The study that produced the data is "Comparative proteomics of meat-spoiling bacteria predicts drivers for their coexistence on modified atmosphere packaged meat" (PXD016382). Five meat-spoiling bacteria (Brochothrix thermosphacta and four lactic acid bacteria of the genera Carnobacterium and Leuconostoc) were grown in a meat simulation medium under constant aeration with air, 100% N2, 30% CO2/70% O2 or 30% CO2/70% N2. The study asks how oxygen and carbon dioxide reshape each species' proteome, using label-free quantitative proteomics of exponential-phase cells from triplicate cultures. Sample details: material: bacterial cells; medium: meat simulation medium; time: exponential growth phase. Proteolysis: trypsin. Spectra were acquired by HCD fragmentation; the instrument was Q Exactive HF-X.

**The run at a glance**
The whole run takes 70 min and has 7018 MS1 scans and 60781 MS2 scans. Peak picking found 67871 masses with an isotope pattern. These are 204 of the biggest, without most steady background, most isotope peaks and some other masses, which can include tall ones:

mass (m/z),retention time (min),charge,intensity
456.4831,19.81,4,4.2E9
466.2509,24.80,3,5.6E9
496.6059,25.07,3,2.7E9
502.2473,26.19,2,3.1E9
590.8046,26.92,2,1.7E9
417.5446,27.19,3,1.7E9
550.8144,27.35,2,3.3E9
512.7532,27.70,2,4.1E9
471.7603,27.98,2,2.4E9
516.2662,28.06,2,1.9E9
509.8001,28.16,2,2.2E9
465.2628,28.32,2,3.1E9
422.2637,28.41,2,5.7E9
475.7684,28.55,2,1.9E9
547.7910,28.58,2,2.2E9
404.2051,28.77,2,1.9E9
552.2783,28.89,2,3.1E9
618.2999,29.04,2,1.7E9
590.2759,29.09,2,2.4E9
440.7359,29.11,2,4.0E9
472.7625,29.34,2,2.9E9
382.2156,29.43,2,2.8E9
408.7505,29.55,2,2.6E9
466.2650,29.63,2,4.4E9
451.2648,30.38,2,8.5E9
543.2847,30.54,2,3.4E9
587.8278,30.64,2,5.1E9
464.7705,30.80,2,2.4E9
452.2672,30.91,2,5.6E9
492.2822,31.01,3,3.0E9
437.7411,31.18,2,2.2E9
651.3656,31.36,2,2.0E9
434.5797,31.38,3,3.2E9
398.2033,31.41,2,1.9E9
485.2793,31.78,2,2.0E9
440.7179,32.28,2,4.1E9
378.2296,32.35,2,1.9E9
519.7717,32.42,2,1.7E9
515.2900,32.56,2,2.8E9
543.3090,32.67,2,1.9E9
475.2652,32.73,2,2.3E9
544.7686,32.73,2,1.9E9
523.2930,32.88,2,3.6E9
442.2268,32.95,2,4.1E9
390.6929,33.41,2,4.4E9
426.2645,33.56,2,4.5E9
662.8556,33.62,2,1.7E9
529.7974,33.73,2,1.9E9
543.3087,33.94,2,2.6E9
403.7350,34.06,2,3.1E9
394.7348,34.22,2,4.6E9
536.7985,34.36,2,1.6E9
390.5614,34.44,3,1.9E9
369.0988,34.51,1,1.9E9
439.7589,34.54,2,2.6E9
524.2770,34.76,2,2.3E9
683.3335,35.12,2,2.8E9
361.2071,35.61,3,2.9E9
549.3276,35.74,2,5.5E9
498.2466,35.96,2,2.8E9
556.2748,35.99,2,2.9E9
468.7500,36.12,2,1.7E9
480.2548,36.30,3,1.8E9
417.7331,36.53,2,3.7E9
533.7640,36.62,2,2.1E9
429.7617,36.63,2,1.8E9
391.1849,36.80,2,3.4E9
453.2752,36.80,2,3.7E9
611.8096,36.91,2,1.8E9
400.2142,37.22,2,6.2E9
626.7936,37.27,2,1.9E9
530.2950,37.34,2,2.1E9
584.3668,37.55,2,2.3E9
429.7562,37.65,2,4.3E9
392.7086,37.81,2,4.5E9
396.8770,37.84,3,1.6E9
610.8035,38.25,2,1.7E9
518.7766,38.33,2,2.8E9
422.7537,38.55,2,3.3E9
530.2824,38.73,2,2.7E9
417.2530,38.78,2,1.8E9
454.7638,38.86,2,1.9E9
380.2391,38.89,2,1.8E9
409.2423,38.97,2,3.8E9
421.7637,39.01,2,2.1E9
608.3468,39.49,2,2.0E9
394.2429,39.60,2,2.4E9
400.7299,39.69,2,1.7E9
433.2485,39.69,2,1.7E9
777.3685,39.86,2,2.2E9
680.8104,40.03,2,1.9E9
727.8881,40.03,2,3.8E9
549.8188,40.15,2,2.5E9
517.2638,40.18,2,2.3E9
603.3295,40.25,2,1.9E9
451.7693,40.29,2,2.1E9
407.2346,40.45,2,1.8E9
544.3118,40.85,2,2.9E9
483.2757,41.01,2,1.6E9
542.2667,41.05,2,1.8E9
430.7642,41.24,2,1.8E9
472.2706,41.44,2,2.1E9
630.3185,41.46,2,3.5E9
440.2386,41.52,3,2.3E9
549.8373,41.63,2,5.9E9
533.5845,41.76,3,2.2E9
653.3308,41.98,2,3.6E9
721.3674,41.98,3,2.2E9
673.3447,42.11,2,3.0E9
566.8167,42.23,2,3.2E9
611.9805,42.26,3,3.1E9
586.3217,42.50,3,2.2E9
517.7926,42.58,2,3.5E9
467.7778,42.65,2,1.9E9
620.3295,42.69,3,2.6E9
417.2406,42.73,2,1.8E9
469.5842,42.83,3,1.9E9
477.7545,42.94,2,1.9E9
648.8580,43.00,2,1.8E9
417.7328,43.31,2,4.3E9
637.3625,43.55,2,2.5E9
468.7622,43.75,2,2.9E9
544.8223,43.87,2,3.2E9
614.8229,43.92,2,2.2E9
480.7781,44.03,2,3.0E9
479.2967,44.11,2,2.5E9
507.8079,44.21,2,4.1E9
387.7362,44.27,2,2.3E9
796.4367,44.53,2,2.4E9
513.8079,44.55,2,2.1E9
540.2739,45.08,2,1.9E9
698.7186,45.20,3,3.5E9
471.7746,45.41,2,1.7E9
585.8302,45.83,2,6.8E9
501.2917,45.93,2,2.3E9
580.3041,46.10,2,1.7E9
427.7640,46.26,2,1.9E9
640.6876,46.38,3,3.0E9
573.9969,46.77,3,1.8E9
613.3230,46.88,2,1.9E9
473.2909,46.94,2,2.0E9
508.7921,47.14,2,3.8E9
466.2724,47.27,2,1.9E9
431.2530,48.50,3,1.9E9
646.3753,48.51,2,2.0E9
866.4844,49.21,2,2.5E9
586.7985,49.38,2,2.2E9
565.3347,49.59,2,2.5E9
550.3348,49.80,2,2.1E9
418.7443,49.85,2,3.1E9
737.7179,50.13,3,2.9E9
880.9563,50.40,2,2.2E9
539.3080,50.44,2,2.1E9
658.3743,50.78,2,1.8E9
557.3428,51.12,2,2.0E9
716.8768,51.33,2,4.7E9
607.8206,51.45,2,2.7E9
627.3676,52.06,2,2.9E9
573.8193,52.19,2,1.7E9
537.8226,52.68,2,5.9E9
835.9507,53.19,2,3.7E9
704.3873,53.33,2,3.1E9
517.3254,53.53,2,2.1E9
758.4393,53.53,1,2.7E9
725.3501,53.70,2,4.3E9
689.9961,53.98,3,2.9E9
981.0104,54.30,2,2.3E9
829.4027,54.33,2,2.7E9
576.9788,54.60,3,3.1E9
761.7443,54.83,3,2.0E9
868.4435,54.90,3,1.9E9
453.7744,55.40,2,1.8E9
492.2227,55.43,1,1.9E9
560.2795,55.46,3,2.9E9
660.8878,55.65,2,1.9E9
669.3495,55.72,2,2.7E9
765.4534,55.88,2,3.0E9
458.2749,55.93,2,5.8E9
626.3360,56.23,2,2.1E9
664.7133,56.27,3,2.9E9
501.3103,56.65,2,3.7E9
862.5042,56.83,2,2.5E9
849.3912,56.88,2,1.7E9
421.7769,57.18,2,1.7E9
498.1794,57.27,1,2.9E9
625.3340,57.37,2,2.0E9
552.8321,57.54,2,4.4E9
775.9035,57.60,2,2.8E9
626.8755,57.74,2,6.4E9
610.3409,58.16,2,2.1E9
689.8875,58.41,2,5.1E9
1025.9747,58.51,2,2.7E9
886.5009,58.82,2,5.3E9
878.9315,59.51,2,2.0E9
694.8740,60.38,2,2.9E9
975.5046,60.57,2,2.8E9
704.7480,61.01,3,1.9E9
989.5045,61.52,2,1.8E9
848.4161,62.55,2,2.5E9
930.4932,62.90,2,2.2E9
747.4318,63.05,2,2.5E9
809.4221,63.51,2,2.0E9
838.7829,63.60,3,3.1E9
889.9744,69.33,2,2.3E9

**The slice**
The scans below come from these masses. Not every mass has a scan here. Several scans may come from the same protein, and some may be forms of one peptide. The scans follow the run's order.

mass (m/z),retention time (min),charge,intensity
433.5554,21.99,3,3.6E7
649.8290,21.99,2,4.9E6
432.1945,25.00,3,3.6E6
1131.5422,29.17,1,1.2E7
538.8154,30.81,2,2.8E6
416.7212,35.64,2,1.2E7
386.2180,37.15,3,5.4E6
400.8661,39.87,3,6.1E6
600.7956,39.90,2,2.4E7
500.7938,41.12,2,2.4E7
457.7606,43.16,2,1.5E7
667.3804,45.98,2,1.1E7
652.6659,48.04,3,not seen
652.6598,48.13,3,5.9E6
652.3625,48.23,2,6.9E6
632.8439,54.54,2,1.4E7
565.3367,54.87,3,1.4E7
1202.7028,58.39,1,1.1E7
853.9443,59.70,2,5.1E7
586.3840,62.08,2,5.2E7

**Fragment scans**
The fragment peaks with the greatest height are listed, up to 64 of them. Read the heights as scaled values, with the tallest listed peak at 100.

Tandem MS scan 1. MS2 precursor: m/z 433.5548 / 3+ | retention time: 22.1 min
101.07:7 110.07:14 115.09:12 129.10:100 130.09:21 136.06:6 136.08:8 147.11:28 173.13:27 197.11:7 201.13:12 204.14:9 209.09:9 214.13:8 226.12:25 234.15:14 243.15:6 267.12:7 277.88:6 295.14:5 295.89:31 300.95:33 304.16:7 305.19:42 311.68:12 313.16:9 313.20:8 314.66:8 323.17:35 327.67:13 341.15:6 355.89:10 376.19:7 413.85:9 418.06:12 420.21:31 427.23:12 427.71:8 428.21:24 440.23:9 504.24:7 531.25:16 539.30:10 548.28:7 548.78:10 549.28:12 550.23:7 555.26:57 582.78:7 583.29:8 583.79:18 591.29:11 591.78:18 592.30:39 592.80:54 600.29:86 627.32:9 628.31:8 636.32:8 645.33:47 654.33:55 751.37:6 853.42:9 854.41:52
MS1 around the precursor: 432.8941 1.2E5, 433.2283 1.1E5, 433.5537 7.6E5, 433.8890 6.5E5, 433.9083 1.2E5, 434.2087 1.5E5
Peptide call: VGRPEDPQDGTK
Match confidence: 99%
Source protein: UvrABC system protein A (uvrA, A0AB35FXW6)
Interpreted peaks:
101.07 7 Imm-Q
110.07 14 none
115.09 12 none
129.10 100 a2+
130.09 21 y1-NH3+
136.06 6 none
136.08 8 none
147.11 28 y1+
173.13 27 none
197.11 7 none
201.13 12 none
204.14 9 none
209.09 9 none
214.13 8 int. GR
226.12 25 int. PQ
234.15 14 none
243.15 6 none
267.12 7 none
277.88 6 none
295.14 5 none
295.89 31 none
300.95 33 none
304.16 7 none
305.19 42 y3+
311.68 12 none
313.16 9 none
313.20 8 b3+
314.66 8 y6-NH3++
323.17 35 y6++
327.67 13 b6++
341.15 6 none
355.89 10 none
376.19 7 b7++
413.85 9 none
418.06 12 none
420.21 31 y4+
427.23 12 none
427.71 8 none
428.21 24 none
440.23 9 b8++
504.24 7 none
531.25 16 y5-NH3+
539.30 10 b5+
548.28 7 y5+
548.78 10 none
549.28 12 none
550.23 7 none
555.26 57 none
582.78 7 none
583.29 8 none
583.79 18 none
591.29 11 y11-H2O++
591.78 18 y11-NH3++
592.30 39 none
592.80 54 none
600.29 86 y11++
627.32 9 y6-H2O+
628.31 8 none
636.32 8 b6-H2O+
645.33 47 y6+
654.33 55 b6+
751.37 6 b7+
853.42 9 none
854.41 52 none

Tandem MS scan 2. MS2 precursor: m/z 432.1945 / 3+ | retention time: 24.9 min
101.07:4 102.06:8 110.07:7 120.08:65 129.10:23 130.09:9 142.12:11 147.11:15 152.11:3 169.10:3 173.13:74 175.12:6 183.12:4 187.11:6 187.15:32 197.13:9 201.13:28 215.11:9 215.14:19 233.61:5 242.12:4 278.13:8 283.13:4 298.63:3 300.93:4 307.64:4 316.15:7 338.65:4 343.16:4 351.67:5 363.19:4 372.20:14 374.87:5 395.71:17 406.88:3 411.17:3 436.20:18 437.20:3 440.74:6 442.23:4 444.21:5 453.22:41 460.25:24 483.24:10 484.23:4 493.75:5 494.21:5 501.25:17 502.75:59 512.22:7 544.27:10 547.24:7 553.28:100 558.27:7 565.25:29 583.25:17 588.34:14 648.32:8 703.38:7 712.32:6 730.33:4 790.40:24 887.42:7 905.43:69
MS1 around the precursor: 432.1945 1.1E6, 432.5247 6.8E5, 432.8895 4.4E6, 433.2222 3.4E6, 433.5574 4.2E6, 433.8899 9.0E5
Peptide call: GSHETAFENM(+15.99)R
Match confidence: 99%
Source protein: UvrABC system protein A (uvrA, A0AB35FXW6)
Interpreted peaks:
101.07 4 none
102.06 8 Imm-E
110.07 7 Imm-H
120.08 65 Imm-F
129.10 23 none
130.09 9 none
142.12 11 none
147.11 15 none
152.11 3 none
169.10 3 none
173.13 74 none
175.12 6 y1+
183.12 4 none
187.11 6 none
187.15 32 none
197.13 9 none
201.13 28 none
215.11 9 none
215.14 19 none
233.61 5 none
242.12 4 none
278.13 8 none
283.13 4 y4++
298.63 3 none
300.93 4 none
307.64 4 none
316.15 7 none
338.65 4 none
343.16 4 none
351.67 5 none
363.19 4 none
372.20 14 y3-CH4SO+
374.87 5 none
395.71 17 none
406.88 3 none
411.17 3 b4+
436.20 18 y3+
437.20 3 none
440.74 6 none
442.23 4 none
444.21 5 none
453.22 41 none
460.25 24 none
483.24 10 none
484.23 4 none
493.75 5 none
494.21 5 b5-H2O+
501.25 17 y4-CH4SO+
502.75 59 none
512.22 7 b5+
544.27 10 none
547.24 7 y4-H2O+
553.28 100 none
558.27 7 none
565.25 29 y4+
583.25 17 b6+
588.34 14 none
648.32 8 y5-CH4SO+
703.38 7 none
712.32 6 y5+
730.33 4 b7+
790.40 24 none
887.42 7 none
905.43 69 none

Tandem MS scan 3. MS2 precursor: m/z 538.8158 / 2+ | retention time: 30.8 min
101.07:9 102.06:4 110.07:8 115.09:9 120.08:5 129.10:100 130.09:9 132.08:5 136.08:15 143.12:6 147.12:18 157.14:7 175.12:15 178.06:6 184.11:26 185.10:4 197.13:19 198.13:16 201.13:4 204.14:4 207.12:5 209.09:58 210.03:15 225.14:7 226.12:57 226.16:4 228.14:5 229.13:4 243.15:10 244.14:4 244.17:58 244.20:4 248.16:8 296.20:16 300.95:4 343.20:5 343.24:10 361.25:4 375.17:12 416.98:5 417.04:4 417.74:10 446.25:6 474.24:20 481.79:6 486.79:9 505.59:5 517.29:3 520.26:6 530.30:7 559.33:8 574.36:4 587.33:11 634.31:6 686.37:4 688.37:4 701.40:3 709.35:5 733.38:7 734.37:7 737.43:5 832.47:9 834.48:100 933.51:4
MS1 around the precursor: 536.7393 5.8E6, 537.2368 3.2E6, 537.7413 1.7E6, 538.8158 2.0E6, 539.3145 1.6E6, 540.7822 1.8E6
Peptide call: NKPYNVLTK
Match confidence: 99%
Source protein: Pseudouridine synthase (KII88_04040, A0AB35FYQ6)
Interpreted peaks:
101.07 9 none
102.06 4 none
110.07 8 none
115.09 9 none
120.08 5 none
129.10 100 y1-H2O+
130.09 9 y1-NH3+
132.08 5 none
136.08 15 Imm-Y
143.12 6 none
147.12 18 y1+
157.14 7 none
175.12 15 none
178.06 6 none
184.11 26 none
185.10 4 none
197.13 19 none
198.13 16 none
201.13 4 none
204.14 4 none
207.12 5 none
209.09 58 none
210.03 15 none
225.14 7 b2-H2O+
226.12 57 b2-NH3+
226.16 4 none
228.14 5 none
229.13 4 none
243.15 10 b2+
244.14 4 none
244.17 58 none
244.20 4 none
248.16 8 y2+
296.20 16 none
300.95 4 none
343.20 5 none
343.24 10 y3-H2O+
361.25 4 y3+
375.17 12 int. PYN
416.98 5 none
417.04 4 none
417.74 10 y7++
446.25 6 none
474.24 20 int. PYNV
481.79 6 y8++
486.79 9 none
505.59 5 none
517.29 3 none
520.26 6 none
530.30 7 precursor-NH3++
559.33 8 none
574.36 4 y5+
587.33 11 int. PYNVL
634.31 6 none
686.37 4 none
688.37 4 int. PYNVLT
701.40 3 none
709.35 5 none
733.38 7 none
734.37 7 none
737.43 5 y6+
832.47 9 none
834.48 100 y7+
933.51 4 none

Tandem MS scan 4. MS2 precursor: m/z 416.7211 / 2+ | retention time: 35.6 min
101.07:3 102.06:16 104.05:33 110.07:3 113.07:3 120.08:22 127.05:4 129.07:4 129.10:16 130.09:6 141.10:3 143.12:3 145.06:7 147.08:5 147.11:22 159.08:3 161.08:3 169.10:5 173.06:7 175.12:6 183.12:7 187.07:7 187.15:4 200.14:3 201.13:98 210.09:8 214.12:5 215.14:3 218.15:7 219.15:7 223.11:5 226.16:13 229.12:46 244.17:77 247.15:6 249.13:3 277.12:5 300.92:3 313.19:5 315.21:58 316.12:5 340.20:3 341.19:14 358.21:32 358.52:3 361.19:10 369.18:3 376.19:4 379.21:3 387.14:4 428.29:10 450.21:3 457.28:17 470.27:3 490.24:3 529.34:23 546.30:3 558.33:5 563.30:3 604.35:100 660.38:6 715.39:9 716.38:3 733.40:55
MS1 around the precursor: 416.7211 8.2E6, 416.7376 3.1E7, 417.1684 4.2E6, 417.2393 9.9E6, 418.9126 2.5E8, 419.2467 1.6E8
Peptide call: DGMTLPAK
Match confidence: 99%
Source protein: Pseudouridine synthase (KII88_04040, A0AB35FYQ6)
Interpreted peaks:
101.07 3 none
102.06 16 none
104.05 33 Imm-M
110.07 3 none
113.07 3 none
120.08 22 none
127.05 4 none
129.07 4 none
129.10 16 y1-H2O+
130.09 6 y1-NH3+
141.10 3 none
143.12 3 none
145.06 7 a2+
147.08 5 none
147.11 22 y1+
159.08 3 none
161.08 3 none
169.10 5 none
173.06 7 b2+
175.12 6 none
183.12 7 none
187.07 7 none
187.15 4 none
200.14 3 y2-H2O+
201.13 98 y2-NH3+
210.09 8 none
214.12 5 none
215.14 3 none
218.15 7 y2+
219.15 7 none
223.11 5 none
226.16 13 none
229.12 46 none
244.17 77 none
247.15 6 none
249.13 3 none
277.12 5 none
300.92 3 none
313.19 5 none
315.21 58 y3+
316.12 5 none
340.20 3 none
341.19 14 none
358.21 32 none
358.52 3 none
361.19 10 none
369.18 3 none
376.19 4 none
379.21 3 none
387.14 4 b4-H2O+
428.29 10 y4+
450.21 3 none
457.28 17 none
470.27 3 none
490.24 3 none
529.34 23 y5+
546.30 3 none
558.33 5 none
563.30 3 none
604.35 100 none
660.38 6 y6+
715.39 9 none
716.38 3 none
733.40 55 none
Probable co-eluting peptide: VEFVNPK [z=2] - 229.12 (b2+), 244.17 (y2+), 358.21 (y3+), 376.19 (b3+), 457.28 (y4+), 604.35 (y5+), 733.40 (y6+)

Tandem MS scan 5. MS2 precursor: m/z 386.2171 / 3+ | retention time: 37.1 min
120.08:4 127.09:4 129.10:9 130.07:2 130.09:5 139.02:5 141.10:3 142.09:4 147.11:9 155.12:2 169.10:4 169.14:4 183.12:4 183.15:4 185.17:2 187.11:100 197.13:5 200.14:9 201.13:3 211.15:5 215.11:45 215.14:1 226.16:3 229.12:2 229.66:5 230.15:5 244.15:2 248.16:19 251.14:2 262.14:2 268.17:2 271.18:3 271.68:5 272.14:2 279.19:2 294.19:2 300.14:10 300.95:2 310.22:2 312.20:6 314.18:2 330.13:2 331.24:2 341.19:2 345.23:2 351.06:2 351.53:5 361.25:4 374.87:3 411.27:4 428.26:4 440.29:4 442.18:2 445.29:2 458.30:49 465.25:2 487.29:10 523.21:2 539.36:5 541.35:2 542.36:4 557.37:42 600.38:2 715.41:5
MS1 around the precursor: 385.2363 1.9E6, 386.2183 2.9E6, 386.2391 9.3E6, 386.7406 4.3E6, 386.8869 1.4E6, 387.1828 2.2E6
Peptide call: NIDVDIPKDK
Match confidence: 99%
Source protein: UvrABC system protein A (uvrA, A0AB35FXW6)
Interpreted peaks:
120.08 4 none
127.09 4 none
129.10 9 y1-H2O+
130.07 2 none
130.09 5 y1-NH3+
139.02 5 none
141.10 3 none
142.09 4 none
147.11 9 y1+
155.12 2 none
169.10 4 none
169.14 4 none
183.12 4 none
183.15 4 none
185.17 2 none
187.11 100 y3-NH3++
197.13 5 none
200.14 9 a2+
201.13 3 none
211.15 5 none
215.11 45 none
215.14 1 none
226.16 3 none
229.12 2 none
229.66 5 none
230.15 5 none
244.15 2 y4++
248.16 19 none
251.14 2 none
262.14 2 y2+
268.17 2 none
271.18 3 none
271.68 5 none
272.14 2 none
279.19 2 none
294.19 2 none
300.14 10 none
300.95 2 none
310.22 2 none
312.20 6 none
314.18 2 none
330.13 2 int. DVD
331.24 2 none
341.19 2 int. PKD
345.23 2 none
351.06 2 none
351.53 5 none
361.25 4 none
374.87 3 none
411.27 4 none
428.26 4 none
440.29 4 none
442.18 2 none
445.29 2 none
458.30 49 none
465.25 2 y8++
487.29 10 y4+
523.21 2 none
539.36 5 none
541.35 2 none
542.36 4 none
557.37 42 none
600.38 2 y5+
715.41 5 y6+

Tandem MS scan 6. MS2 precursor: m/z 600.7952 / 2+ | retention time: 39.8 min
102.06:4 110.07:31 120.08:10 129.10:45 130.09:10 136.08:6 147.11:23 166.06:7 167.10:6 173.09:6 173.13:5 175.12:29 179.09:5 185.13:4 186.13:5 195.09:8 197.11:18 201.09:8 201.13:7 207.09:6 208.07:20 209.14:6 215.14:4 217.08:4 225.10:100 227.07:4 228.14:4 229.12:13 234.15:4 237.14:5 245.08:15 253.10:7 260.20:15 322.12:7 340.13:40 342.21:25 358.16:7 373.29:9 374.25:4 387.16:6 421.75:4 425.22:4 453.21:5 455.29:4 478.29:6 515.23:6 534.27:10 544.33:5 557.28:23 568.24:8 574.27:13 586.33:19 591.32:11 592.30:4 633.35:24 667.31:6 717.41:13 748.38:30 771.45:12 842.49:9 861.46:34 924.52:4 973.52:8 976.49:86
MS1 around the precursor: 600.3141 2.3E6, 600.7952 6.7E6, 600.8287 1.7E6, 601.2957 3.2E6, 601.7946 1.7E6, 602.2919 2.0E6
Peptide call: SHDIDVMIDR
Match confidence: 99%
Source protein: UvrABC system protein A (uvrA, A0AB35FXW6)
Interpreted peaks:
102.06 4 none
110.07 31 Imm-H
120.08 10 none
129.10 45 none
130.09 10 none
136.08 6 none
147.11 23 none
166.06 7 none
167.10 6 none
173.09 6 none
173.13 5 none
175.12 29 y1+
179.09 5 none
185.13 4 none
186.13 5 none
195.09 8 none
197.11 18 a2+
201.09 8 none
201.13 7 int. DI-CO
207.09 6 b2-H2O+
208.07 20 none
209.14 6 none
215.14 4 none
217.08 4 none
225.10 100 b2+
227.07 4 none
228.14 4 none
229.12 13 int. DI
234.15 4 none
237.14 5 none
245.08 15 none
253.10 7 int. HD
260.20 15 none
322.12 7 b3-H2O+
340.13 40 b3+
342.21 25 none
358.16 7 none
373.29 9 none
374.25 4 none
387.16 6 none
421.75 4 none
425.22 4 a4+
453.21 5 b4+
455.29 4 none
478.29 6 none
515.23 6 none
534.27 10 y4+
544.33 5 none
557.28 23 y9++
568.24 8 b5+
574.27 13 none
586.33 19 none
591.32 11 none
592.30 4 none
633.35 24 y5+
667.31 6 b6+
717.41 13 none
748.38 30 y6+
771.45 12 none
842.49 9 none
861.46 34 y7+
924.52 4 none
973.52 8 none
976.49 86 y8+

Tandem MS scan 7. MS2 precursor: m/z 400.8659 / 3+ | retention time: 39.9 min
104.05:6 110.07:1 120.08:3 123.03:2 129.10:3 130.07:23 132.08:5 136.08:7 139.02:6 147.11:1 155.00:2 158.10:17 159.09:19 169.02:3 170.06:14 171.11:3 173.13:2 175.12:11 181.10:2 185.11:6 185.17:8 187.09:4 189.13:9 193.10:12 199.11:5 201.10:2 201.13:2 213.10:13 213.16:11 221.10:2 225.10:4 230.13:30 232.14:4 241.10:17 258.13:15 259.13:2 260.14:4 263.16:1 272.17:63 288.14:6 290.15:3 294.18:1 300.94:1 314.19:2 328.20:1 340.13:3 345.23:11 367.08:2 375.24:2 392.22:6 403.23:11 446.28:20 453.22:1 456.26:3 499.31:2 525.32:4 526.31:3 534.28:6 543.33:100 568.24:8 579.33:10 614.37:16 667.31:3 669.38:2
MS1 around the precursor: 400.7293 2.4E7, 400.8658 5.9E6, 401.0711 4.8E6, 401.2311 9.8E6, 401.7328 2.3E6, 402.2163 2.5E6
The same neutral mass as scan 6, in a different charge state and at about the same time. Shared peaks include scan 6's b2+, b3+, b4+, b5+, b6+, y1+ and y4+.
Peptide call: SHDIDVMIDR
Match confidence: 90%
Source protein: UvrABC system protein A (uvrA, A0AB35FXW6)
Interpreted peaks:
104.05 6 Imm-M
110.07 1 Imm-H
120.08 3 none
123.03 2 none
129.10 3 none
130.07 23 none
132.08 5 none
136.08 7 none
139.02 6 none
147.11 1 none
155.00 2 none
158.10 17 none
159.09 19 none
169.02 3 none
170.06 14 none
171.11 3 none
173.13 2 none
175.12 11 y1+
181.10 2 none
185.11 6 none
185.17 8 none
187.09 4 none
189.13 9 none
193.10 12 none
199.11 5 none
201.10 2 none
201.13 2 none
213.10 13 none
213.16 11 none
221.10 2 none
225.10 4 b2+
230.13 30 none
232.14 4 none
241.10 17 none
258.13 15 none
259.13 2 y4-NH3++
260.14 4 none
263.16 1 none
272.17 63 none
288.14 6 none
290.15 3 y2+
294.18 1 none
300.94 1 none
314.19 2 none
328.20 1 none
340.13 3 b3+
345.23 11 none
367.08 2 none
375.24 2 none
392.22 6 none
403.23 11 y3+
446.28 20 none
453.22 1 b4+
456.26 3 none
499.31 2 none
525.32 4 none
526.31 3 none
534.28 6 y4+
543.33 100 none
568.24 8 b5+
579.33 10 none
614.37 16 none
667.31 3 b6+
669.38 2 none
Probable co-eluting peptide: WAPTIGR [z=2] - 232.14 (y2+), 258.13 (b2+), 345.23 (y3+), 446.28 (y4+), 543.33 (y5+), 614.37 (y6+)

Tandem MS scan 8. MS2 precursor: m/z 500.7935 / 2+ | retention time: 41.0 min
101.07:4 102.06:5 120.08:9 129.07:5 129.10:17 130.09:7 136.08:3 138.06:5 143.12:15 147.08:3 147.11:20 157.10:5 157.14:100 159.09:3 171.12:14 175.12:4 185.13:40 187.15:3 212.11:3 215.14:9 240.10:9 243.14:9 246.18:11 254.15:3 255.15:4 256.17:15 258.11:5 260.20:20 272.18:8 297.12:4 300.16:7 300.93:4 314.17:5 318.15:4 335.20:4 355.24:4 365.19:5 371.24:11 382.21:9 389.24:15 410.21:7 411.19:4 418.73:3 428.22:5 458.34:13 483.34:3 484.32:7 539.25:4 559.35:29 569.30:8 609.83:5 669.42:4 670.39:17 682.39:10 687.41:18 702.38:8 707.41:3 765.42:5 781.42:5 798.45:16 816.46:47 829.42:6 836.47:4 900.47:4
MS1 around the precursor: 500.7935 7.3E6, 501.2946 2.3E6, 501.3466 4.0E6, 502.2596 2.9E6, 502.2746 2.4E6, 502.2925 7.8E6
Peptide call: ALEQGIELK
Match confidence: 90%
Source protein: Pseudouridine synthase (KII88_04040, A0AB35FYQ6)
Interpreted peaks:
101.07 4 Imm-Q
102.06 5 Imm-E
120.08 9 none
129.07 5 none
129.10 17 y1-H2O+
130.09 7 y1-NH3+
136.08 3 none
138.06 5 none
143.12 15 none
147.08 3 none
147.11 20 y1+
157.10 5 none
157.14 100 a2+
159.09 3 none
171.12 14 none
175.12 4 none
185.13 40 b2+
187.15 3 none
212.11 3 none
215.14 9 int. LE-CO
240.10 9 int. EQ-H2O
243.14 9 int. LE
246.18 11 none
254.15 3 none
255.15 4 none
256.17 15 none
258.11 5 int. EQ
260.20 20 y2+
272.18 8 none
297.12 4 none
300.16 7 int. GIE
300.93 4 none
314.17 5 b3+
318.15 4 none
335.20 4 none
355.24 4 none
365.19 5 none
371.24 11 y3-H2O+
382.21 9 none
389.24 15 y3+
410.21 7 none
411.19 4 none
418.73 3 none
428.22 5 int. LEQG
458.34 13 none
483.34 3 none
484.32 7 y4-H2O+
539.25 4 none
559.35 29 y5+
569.30 8 none
609.83 5 none
669.42 4 none
670.39 17 y6-NH3+
682.39 10 none
687.41 18 y6+
702.38 8 none
707.41 3 none
765.42 5 none
781.42 5 none
798.45 16 y7-H2O+
816.46 47 y7+
829.42 6 none
836.47 4 b8-H2O+
900.47 4 none
Probable co-eluting peptide: VAM(+15.99)LSFSTK [z=2] - 171.12 (b2+), 318.15 (b3+), 335.20 (y3+), 569.30 (y5+), 682.39 (y6+), 829.42 (y7+), 900.47 (y8+)

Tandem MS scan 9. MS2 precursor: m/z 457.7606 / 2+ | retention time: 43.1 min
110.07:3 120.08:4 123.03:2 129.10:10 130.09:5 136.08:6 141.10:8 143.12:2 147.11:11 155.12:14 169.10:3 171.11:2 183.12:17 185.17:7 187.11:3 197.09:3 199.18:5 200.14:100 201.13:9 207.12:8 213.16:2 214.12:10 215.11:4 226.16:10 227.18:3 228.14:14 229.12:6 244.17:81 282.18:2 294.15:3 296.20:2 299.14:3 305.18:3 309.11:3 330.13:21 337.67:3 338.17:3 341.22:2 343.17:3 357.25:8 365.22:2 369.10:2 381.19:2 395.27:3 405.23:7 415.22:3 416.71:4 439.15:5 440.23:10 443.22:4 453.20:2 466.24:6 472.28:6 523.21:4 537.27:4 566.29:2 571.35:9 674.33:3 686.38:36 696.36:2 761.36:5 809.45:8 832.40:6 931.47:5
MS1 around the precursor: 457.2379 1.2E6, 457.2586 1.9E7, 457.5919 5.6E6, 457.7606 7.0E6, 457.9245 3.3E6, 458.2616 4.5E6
Peptide call: NIDVDIPK selected as M+1
Match confidence: 99%
Source protein: UvrABC system protein A (uvrA, A0AB35FXW6)
Interpreted peaks:
110.07 3 none
120.08 4 none
123.03 2 none
129.10 10 y1-H2O+
130.09 5 y1-NH3+
136.08 6 none
141.10 8 none
143.12 2 none
147.11 11 y1+
155.12 14 none
169.10 3 none
171.11 2 none
183.12 17 none
185.17 7 none
187.11 3 int. DV-CO
197.09 3 none
199.18 5 none
200.14 100 a2+
201.13 9 int. ID-CO
207.12 8 none
213.16 2 none
214.12 10 none
215.11 4 int. DV
226.16 10 y2-H2O+
227.18 3 none
228.14 14 b2+
229.12 6 int. ID
244.17 81 y2+
282.18 2 none
294.15 3 none
296.20 2 none
299.14 3 none
305.18 3 none
309.11 3 none
330.13 21 int. DVD
337.67 3 none
338.17 3 none
341.22 2 none
343.17 3 b3+
357.25 8 y3+
365.22 2 none
369.10 2 none
381.19 2 none
395.27 3 none
405.23 7 none
415.22 3 none
416.71 4 none
439.15 5 none
440.23 10 none
443.22 4 int. IDVD
453.20 2 none
466.24 6 none
472.28 6 y4+
523.21 4 none
537.27 4 none
566.29 2 none
571.35 9 y5+
674.33 3 none
686.38 36 y6+
696.36 2 none
761.36 5 none
809.45 8 none
832.40 6 none
931.47 5 none

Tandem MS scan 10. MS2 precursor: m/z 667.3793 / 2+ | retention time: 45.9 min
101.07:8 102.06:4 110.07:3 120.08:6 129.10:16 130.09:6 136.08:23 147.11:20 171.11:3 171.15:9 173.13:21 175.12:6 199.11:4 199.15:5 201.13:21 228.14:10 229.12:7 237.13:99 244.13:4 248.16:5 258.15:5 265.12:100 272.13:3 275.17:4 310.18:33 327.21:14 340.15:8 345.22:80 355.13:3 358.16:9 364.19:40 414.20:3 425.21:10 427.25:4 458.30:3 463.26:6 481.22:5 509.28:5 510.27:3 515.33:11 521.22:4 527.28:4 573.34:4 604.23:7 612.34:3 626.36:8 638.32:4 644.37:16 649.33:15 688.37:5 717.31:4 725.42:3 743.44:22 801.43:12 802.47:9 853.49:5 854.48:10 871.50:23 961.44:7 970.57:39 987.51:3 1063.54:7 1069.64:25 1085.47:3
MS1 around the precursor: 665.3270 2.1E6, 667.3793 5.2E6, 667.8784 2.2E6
Peptide call: TYVVQVEGIPTK
Match confidence: 99%
Source protein: a variant or close relative of Pseudouridine synthase (KII88_04040, A0AB35FYQ6)
Interpreted peaks:
101.07 8 Imm-Q
102.06 4 Imm-E
110.07 3 none
120.08 6 none
129.10 16 y1-H2O+
130.09 6 y1-NH3+
136.08 23 Imm-Y
147.11 20 y1+
171.11 3 int. GI
171.15 9 int. VV-CO
173.13 21 none
175.12 6 none
199.11 4 int. PT
199.15 5 int. VV
201.13 21 int. VE-CO
228.14 10 int. VQ
229.12 7 int. VE
237.13 99 a2+
244.13 4 none
248.16 5 y2+
258.15 5 none
265.12 100 b2+
272.13 3 none
275.17 4 none
310.18 33 none
327.21 14 y3-H2O+
340.15 8 none
345.22 80 y3+
355.13 3 none
358.16 9 none
364.19 40 b3+
414.20 3 int. QVEG
425.21 10 none
427.25 4 y8-H2O++
458.30 3 y4+
463.26 6 b4+
481.22 5 none
509.28 5 none
510.27 3 none
515.33 11 y5+
521.22 4 none
527.28 4 none
573.34 4 none
604.23 7 none
612.34 3 none
626.36 8 y6-H2O+
638.32 4 none
644.37 16 y6+
649.33 15 none
688.37 5 none
717.31 4 none
725.42 3 y7-H2O+
743.44 22 y7+
801.43 12 b7-H2O+
802.47 9 none
853.49 5 y8-H2O+
854.48 10 y8-NH3+
871.50 23 y8+
961.44 7 none
970.57 39 y9+
987.51 3 none
1063.54 7 none
1069.64 25 y10+
1085.47 3 none

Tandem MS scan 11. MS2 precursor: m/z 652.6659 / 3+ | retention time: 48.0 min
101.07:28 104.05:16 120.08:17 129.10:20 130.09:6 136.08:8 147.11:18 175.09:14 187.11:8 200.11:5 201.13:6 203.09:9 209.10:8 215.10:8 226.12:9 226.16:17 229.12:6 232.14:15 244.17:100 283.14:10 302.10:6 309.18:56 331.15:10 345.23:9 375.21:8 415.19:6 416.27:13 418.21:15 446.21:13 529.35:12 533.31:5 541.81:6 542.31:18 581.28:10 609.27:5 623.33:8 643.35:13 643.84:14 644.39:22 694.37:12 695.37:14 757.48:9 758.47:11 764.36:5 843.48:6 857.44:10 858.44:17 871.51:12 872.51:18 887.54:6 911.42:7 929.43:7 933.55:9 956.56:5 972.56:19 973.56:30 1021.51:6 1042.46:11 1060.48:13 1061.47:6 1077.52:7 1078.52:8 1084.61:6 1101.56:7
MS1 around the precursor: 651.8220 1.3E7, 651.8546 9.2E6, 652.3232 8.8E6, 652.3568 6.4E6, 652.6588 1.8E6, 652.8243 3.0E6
Peptide call: VDGEIVEIDTQDMHLNK
Match confidence: 60%
Source protein: a variant or close relative of UvrABC system protein A (uvrA, A0AB35FXW6), if the peptide is right
Interpreted peaks:
101.07 28 none
104.05 16 Imm-M
120.08 17 none
129.10 20 none
130.09 6 y1-NH3+
136.08 8 none
147.11 18 y1+
175.09 14 none
187.11 8 a2+
200.11 5 none
201.13 6 none
203.09 9 none
209.10 8 none
215.10 8 b2+
226.12 9 none
226.16 17 none
229.12 6 none
232.14 15 none
244.17 100 none
283.14 10 none
302.10 6 none
309.18 56 none
331.15 10 none
345.23 9 none
375.21 8 none
415.19 6 none
416.27 13 none
418.21 15 none
446.21 13 none
529.35 12 none
533.31 5 none
541.81 6 none
542.31 18 none
581.28 10 none
609.27 5 none
623.33 8 none
643.35 13 none
643.84 14 none
644.39 22 none
694.37 12 none
695.37 14 none
757.48 9 none
758.47 11 none
764.36 5 none
843.48 6 none
857.44 10 none
858.44 17 none
871.51 12 none
872.51 18 none
887.54 6 none
911.42 7 none
929.43 7 none
933.55 9 none
956.56 5 none
972.56 19 none
973.56 30 none
1021.51 6 none
1042.46 11 none
1060.48 13 none
1061.47 6 none
1077.52 7 none
1078.52 8 none
1084.61 6 none
1101.56 7 none

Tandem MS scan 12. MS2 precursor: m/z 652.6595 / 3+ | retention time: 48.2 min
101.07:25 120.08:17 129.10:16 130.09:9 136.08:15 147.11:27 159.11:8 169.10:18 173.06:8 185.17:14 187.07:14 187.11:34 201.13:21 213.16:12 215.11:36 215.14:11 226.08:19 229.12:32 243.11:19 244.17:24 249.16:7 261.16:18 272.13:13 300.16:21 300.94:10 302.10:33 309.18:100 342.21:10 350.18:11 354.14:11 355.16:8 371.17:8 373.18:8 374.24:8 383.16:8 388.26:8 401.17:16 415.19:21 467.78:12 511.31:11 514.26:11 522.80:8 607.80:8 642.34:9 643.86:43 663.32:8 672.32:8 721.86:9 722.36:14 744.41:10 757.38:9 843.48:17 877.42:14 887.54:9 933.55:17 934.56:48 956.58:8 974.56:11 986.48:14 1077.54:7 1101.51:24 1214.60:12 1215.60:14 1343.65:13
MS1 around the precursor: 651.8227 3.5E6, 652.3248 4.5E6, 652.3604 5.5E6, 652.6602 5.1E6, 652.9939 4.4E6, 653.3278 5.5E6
Peptide call: VDGEIVEIDTQDMHLNK
Match confidence: 99%
Source protein: a variant or close relative of UvrABC system protein A (uvrA, A0AB35FXW6)
Interpreted peaks:
101.07 25 Imm-Q
120.08 17 none
129.10 16 y1-H2O+
130.09 9 y1-NH3+
136.08 15 none
147.11 27 y1+
159.11 8 none
169.10 18 none
173.06 8 none
185.17 14 none
187.07 14 none
187.11 34 a2+
201.13 21 none
213.16 12 none
215.11 36 b2+
215.14 11 none
226.08 19 none
229.12 32 none
243.11 19 none
244.17 24 none
249.16 7 none
261.16 18 y2+
272.13 13 b3+
300.16 21 int. GEI
300.94 10 none
302.10 33 int. DGE
309.18 100 none
342.21 10 int. EIV
350.18 11 none
354.14 11 none
355.16 8 none
371.17 8 none
373.18 8 a4+
374.24 8 y3+
383.16 8 b4-H2O+
388.26 8 none
401.17 16 b4+
415.19 21 int. DGEI
467.78 12 none
511.31 11 y4+
514.26 11 b5+
522.80 8 none
607.80 8 y10++
642.34 9 y5+
643.86 43 none
663.32 8 y11-H2O++
672.32 8 y11++
721.86 9 y12++
722.36 14 y12++ isotope
744.41 10 none
757.38 9 y6+
843.48 17 none
877.42 14 none
887.54 9 none
933.55 17 none
934.56 48 none
956.58 8 none
974.56 11 none
986.48 14 y8+
1077.54 7 none
1101.51 24 y9+
1214.60 12 y10+
1215.60 14 y10+ isotope
1343.65 13 y11+

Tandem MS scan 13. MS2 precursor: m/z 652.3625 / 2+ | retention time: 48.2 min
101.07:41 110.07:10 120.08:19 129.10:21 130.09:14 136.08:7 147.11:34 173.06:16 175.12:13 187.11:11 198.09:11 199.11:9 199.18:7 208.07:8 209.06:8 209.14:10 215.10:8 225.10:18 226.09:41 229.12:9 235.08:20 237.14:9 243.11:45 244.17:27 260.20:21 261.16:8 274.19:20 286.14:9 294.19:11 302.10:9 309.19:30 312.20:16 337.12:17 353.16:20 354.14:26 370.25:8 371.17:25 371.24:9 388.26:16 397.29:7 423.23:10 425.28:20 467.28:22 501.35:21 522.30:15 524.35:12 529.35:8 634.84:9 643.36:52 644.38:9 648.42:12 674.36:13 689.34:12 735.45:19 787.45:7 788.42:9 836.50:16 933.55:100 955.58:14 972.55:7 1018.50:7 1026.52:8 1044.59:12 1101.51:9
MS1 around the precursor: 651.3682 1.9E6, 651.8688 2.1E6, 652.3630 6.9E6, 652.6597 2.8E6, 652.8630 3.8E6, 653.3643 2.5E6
Peptide call: QNQPTSFLQIK
Match confidence: 99%
Source protein: Pseudouridine synthase (KII88_04040, A0AB35FYQ6)
Interpreted peaks:
101.07 41 a1+
110.07 10 none
120.08 19 Imm-F
129.10 21 y1-H2O+
130.09 14 y1-NH3+
136.08 7 none
147.11 34 y1+
173.06 16 none
175.12 13 none
187.11 11 none
198.09 11 none
199.11 9 int. PT
199.18 7 none
208.07 8 none
209.06 8 none
209.14 10 none
215.10 8 none
225.10 18 b2-H2O+
226.09 41 b2-NH3+
229.12 9 none
235.08 20 none
237.14 9 none
243.11 45 b2+
244.17 27 none
260.20 21 y2+
261.16 8 none
274.19 20 none
286.14 9 int. PTS
294.19 11 none
302.10 9 none
309.19 30 none
312.20 16 none
337.12 17 none
353.16 20 b3-H2O+
354.14 26 b3-NH3+
370.25 8 y3-H2O+
371.17 25 b3+
371.24 9 y3-NH3+
388.26 16 y3+
397.29 7 none
423.23 10 none
425.28 20 none
467.28 22 y8++
501.35 21 y4+
522.30 15 y9-H2O++
524.35 12 none
529.35 8 none
634.84 9 none
643.36 52 precursor-H2O++
644.38 9 none
648.42 12 y5+
674.36 13 int. PTSFLQ
689.34 12 none
735.45 19 y6+
787.45 7 none
788.42 9 none
836.50 16 y7+
933.55 100 y8+
955.58 14 none
972.55 7 none
1018.50 7 none
1026.52 8 b9-H2O+
1044.59 12 y9-NH3+
1101.51 9 none

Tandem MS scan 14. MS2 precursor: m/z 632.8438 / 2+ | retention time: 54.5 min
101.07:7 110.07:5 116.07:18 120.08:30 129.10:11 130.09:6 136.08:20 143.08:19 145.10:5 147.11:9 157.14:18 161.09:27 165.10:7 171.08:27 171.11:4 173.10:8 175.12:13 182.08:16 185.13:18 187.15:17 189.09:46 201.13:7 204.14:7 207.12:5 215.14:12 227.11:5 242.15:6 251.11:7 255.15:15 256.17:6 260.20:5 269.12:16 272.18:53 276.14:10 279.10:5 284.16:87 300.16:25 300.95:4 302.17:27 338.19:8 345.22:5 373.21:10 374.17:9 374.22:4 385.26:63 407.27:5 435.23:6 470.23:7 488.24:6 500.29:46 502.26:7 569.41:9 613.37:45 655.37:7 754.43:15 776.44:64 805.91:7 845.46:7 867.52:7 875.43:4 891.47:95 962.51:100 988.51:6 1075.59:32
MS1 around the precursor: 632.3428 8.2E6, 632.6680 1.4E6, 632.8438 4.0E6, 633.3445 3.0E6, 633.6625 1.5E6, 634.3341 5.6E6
Peptide call: STLADYIDIPR selected as M+1
Match confidence: 99%
Source protein: Pseudouridine synthase (KII88_04040, A0AB35FYQ6)
Interpreted peaks:
101.07 7 none
110.07 5 none
116.07 18 none
120.08 30 none
129.10 11 none
130.09 6 none
136.08 20 Imm-Y
143.08 19 none
145.10 5 none
147.11 9 none
157.14 18 int. LA-CO
161.09 27 a2+
165.10 7 none
171.08 27 b2-H2O+
171.11 4 none
173.10 8 none
175.12 13 y1+
182.08 16 none
185.13 18 int. LA
187.15 17 int. TL-CO
189.09 46 b2+
201.13 7 none
204.14 7 none
207.12 5 none
215.14 12 int. TL
227.11 5 none
242.15 6 none
251.11 7 int. DY-CO
255.15 15 y2-NH3+
256.17 6 none
260.20 5 none
269.12 16 none
272.18 53 y2+
276.14 10 none
279.10 5 int. DY
284.16 87 b3-H2O+
300.16 25 int. LAD
300.95 4 none
302.17 27 b3+
338.19 8 none
345.22 5 a4+
373.21 10 b4+
374.17 9 none
374.22 4 none
385.26 63 y3+
407.27 5 none
435.23 6 none
470.23 7 b5-H2O+
488.24 6 b5+
500.29 46 y4+
502.26 7 none
569.41 9 none
613.37 45 y5+
655.37 7 none
754.43 15 none
776.44 64 y6+
805.91 7 none
845.46 7 none
867.52 7 none
875.43 4 none
891.47 95 y7+
962.51 100 y8+
988.51 6 none
1075.59 32 y9+

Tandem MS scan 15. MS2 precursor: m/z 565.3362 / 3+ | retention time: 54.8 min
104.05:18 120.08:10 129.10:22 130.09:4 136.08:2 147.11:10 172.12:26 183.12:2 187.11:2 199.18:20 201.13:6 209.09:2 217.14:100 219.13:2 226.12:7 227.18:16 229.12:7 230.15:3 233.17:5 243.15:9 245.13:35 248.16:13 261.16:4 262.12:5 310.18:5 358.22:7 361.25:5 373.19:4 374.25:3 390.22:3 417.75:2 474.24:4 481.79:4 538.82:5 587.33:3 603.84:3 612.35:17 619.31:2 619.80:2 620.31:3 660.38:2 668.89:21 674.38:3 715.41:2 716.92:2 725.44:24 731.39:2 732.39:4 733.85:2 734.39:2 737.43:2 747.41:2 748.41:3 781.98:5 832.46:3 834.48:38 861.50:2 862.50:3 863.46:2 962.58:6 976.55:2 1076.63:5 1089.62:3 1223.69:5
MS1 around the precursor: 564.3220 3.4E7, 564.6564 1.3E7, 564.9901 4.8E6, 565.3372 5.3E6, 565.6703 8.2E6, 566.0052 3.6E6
Relative to scan 3, the neutral mass is about 617.37 Da heavier. The peaks in common include scan 3's y1+, y2+, y3+, y6+, y7+, y7++ and y8++.
Peptide call: MIILFNKPYNVLTK
Match confidence: 99%
Source protein: Pseudouridine synthase (KII88_04040, A0AB35FYQ6)
Interpreted peaks:
104.05 18 Imm-M
120.08 10 Imm-F
129.10 22 y1-H2O+
130.09 4 y1-NH3+
136.08 2 Imm-Y
147.11 10 y1+
172.12 26 none
183.12 2 none
187.11 2 none
199.18 20 int. II-CO
201.13 6 none
209.09 2 none
217.14 100 a2+
219.13 2 none
226.12 7 none
227.18 16 int. II
229.12 7 none
230.15 3 y2-H2O+
233.17 5 int. LF-CO
243.15 9 int. NK
245.13 35 b2+
248.16 13 y2+
261.16 4 int. LF
262.12 5 int. FN
310.18 5 none
358.22 7 b3+
361.25 5 y3+
373.19 4 none
374.25 3 int. ILF
390.22 3 int. FNK
417.75 2 y7++
474.24 4 int. PYNV
481.79 4 y8++
538.82 5 y9++
587.33 3 int. PYNVL
603.84 3 y10-NH3++
612.35 17 y10++
619.31 2 none
619.80 2 none
620.31 3 none
660.38 2 y11-NH3++
668.89 21 y11++
674.38 3 none
715.41 2 b12-NH3++
716.92 2 y12-NH3++
725.44 24 y12++
731.39 2 none
732.39 4 none
733.85 2 none
734.39 2 none
737.43 2 y6+
747.41 2 none
748.41 3 none
781.98 5 y13++
832.46 3 none
834.48 38 y7+
861.50 2 none
862.50 3 none
863.46 2 none
962.58 6 y8+
976.55 2 none
1076.63 5 y9+
1089.62 3 none
1223.69 5 y10+

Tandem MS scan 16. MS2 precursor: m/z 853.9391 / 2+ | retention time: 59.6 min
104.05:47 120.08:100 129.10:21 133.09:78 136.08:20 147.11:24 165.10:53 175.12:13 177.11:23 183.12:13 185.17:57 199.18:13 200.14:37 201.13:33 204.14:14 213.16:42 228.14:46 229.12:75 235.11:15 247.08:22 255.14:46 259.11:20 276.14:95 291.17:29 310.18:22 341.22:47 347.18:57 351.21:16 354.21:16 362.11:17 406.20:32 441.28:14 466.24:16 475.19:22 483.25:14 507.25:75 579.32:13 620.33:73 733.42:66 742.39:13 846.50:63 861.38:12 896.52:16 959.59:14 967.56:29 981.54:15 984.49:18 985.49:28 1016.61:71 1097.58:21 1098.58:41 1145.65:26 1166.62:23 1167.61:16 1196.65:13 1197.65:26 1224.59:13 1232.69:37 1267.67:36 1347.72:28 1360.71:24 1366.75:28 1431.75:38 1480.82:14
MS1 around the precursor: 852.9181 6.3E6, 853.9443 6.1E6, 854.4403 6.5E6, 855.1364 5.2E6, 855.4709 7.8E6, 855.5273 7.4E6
Peptide call: LDMDSEGLLLLTDSGK
Match confidence: 99%
Source protein: Pseudouridine synthase (KII88_04040, A0AB35FYQ6)
Interpreted peaks:
104.05 47 Imm-M
120.08 100 none
129.10 21 y1-H2O+
133.09 78 none
136.08 20 none
147.11 24 y1+
165.10 53 none
175.12 13 none
177.11 23 none
183.12 13 none
185.17 57 none
199.18 13 none
200.14 37 none
201.13 33 a2+
204.14 14 y2+
213.16 42 none
228.14 46 none
229.12 75 b2+
235.11 15 none
247.08 22 none
255.14 46 none
259.11 20 none
276.14 95 none
291.17 29 y3+
310.18 22 none
341.22 47 none
347.18 57 none
351.21 16 none
354.21 16 none
362.11 17 int. DMD
406.20 32 y4+
441.28 14 none
466.24 16 none
475.19 22 b4+
483.25 14 none
507.25 75 y5+
579.32 13 none
620.33 73 y6+
733.42 66 y7+
742.39 13 none
846.50 63 y8+
861.38 12 b8+
896.52 16 none
959.59 14 y9+
967.56 29 none
981.54 15 none
984.49 18 none
985.49 28 none
1016.61 71 y10+
1097.58 21 none
1098.58 41 none
1145.65 26 y11+
1166.62 23 none
1167.61 16 none
1196.65 13 none
1197.65 26 none
1224.59 13 none
1232.69 37 y12+
1267.67 36 none
1347.72 28 y13+
1360.71 24 none
1366.75 28 none
1431.75 38 none
1480.82 14 none

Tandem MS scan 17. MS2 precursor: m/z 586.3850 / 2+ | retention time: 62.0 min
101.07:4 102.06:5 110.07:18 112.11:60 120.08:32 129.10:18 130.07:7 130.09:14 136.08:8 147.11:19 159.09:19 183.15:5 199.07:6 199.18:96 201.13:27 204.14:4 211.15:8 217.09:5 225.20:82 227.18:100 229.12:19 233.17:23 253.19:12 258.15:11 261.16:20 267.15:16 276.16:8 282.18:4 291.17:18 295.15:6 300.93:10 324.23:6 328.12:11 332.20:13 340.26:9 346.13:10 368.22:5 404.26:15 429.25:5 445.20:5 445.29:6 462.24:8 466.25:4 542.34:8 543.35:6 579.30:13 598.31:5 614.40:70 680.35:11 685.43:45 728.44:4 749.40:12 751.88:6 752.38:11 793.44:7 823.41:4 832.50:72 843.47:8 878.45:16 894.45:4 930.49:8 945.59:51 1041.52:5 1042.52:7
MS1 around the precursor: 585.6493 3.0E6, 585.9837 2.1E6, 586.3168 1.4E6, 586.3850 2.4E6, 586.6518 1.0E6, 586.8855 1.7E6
Peptide call: LLIFAPIISGK
Match confidence: 99%
Source protein: UvrABC system protein A (uvrA, A0AB35FXW6)
Interpreted peaks:
101.07 4 none
102.06 5 none
110.07 18 none
112.11 60 none
120.08 32 Imm-F
129.10 18 y1-H2O+
130.07 7 none
130.09 14 y1-NH3+
136.08 8 none
147.11 19 y1+
159.09 19 none
183.15 5 int. PI-CO
199.07 6 none
199.18 96 a2+
201.13 27 int. IS
204.14 4 y2+
211.15 8 int. PI
217.09 5 none
225.20 82 none
227.18 100 b2+
229.12 19 none
233.17 23 int. IF-CO
253.19 12 none
258.15 11 int. ISG
261.16 20 int. IF
267.15 16 none
276.16 8 none
282.18 4 int. API
291.17 18 y3+
295.15 6 none
300.93 10 none
324.23 6 int. PII
328.12 11 none
332.20 13 int. IFA
340.26 9 b3+
346.13 10 none
368.22 5 none
404.26 15 y4+
429.25 5 int. IFAP
445.20 5 none
445.29 6 int. LIFA
462.24 8 none
466.25 4 none
542.34 8 none
543.35 6 none
579.30 13 none
598.31 5 none
614.40 70 y6+
680.35 11 none
685.43 45 y7+
728.44 4 none
749.40 12 none
751.88 6 none
752.38 11 none
793.44 7 none
823.41 4 none
832.50 72 y8+
843.47 8 none
878.45 16 none
894.45 4 none
930.49 8 none
945.59 51 y9+
1041.52 5 none
1042.52 7 none

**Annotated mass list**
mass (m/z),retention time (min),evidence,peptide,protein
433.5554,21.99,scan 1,VGRPEDPQDGTK,uvrA
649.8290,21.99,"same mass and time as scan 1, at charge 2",VGRPEDPQDGTK,uvrA
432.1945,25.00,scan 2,GSHETAFENM(+15.99)R,uvrA
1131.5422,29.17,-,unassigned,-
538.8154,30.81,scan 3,NKPYNVLTK,Pseudouridine synthase (A0AB35FYQ6)
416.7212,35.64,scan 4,DGMTLPAK,Pseudouridine synthase (A0AB35FYQ6)
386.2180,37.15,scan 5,NIDVDIPKDK,uvrA
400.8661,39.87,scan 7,SHDIDVMIDR,uvrA
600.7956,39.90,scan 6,SHDIDVMIDR,uvrA
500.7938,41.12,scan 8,ALEQGIELK,Pseudouridine synthase (A0AB35FYQ6)
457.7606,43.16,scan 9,NIDVDIPK selected as M+1,uvrA
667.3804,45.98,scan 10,TYVVQVEGIPTK,a variant or close relative of Pseudouridine synthase (A0AB35FYQ6)
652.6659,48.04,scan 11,VDGEIVEIDTQDMHLNK (uncertain),"a variant or close relative of uvrA, if the peptide is right"
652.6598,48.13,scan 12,VDGEIVEIDTQDMHLNK,a variant or close relative of uvrA
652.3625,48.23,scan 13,QNQPTSFLQIK,Pseudouridine synthase (A0AB35FYQ6)
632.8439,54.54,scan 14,STLADYIDIPR selected as M+1,Pseudouridine synthase (A0AB35FYQ6)
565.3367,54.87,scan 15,MIILFNKPYNVLTK,Pseudouridine synthase (A0AB35FYQ6)
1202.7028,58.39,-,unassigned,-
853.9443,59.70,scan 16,LDMDSEGLLLLTDSGK,Pseudouridine synthase (A0AB35FYQ6)
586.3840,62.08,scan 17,LLIFAPIISGK,uvrA

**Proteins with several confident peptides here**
- Scans 1, 2, 5, 6, 7, 9, 12 and 17: 7 peptides of UvrABC system protein A (uvrA, A0AB35FXW6) or of its close relatives. Scan 11 may belong here too.
- Scans 3, 4, 8, 10, 13, 14, 15 and 16: 8 peptides of Pseudouridine synthase (KII88_04040, A0AB35FYQ6) or of its close relatives.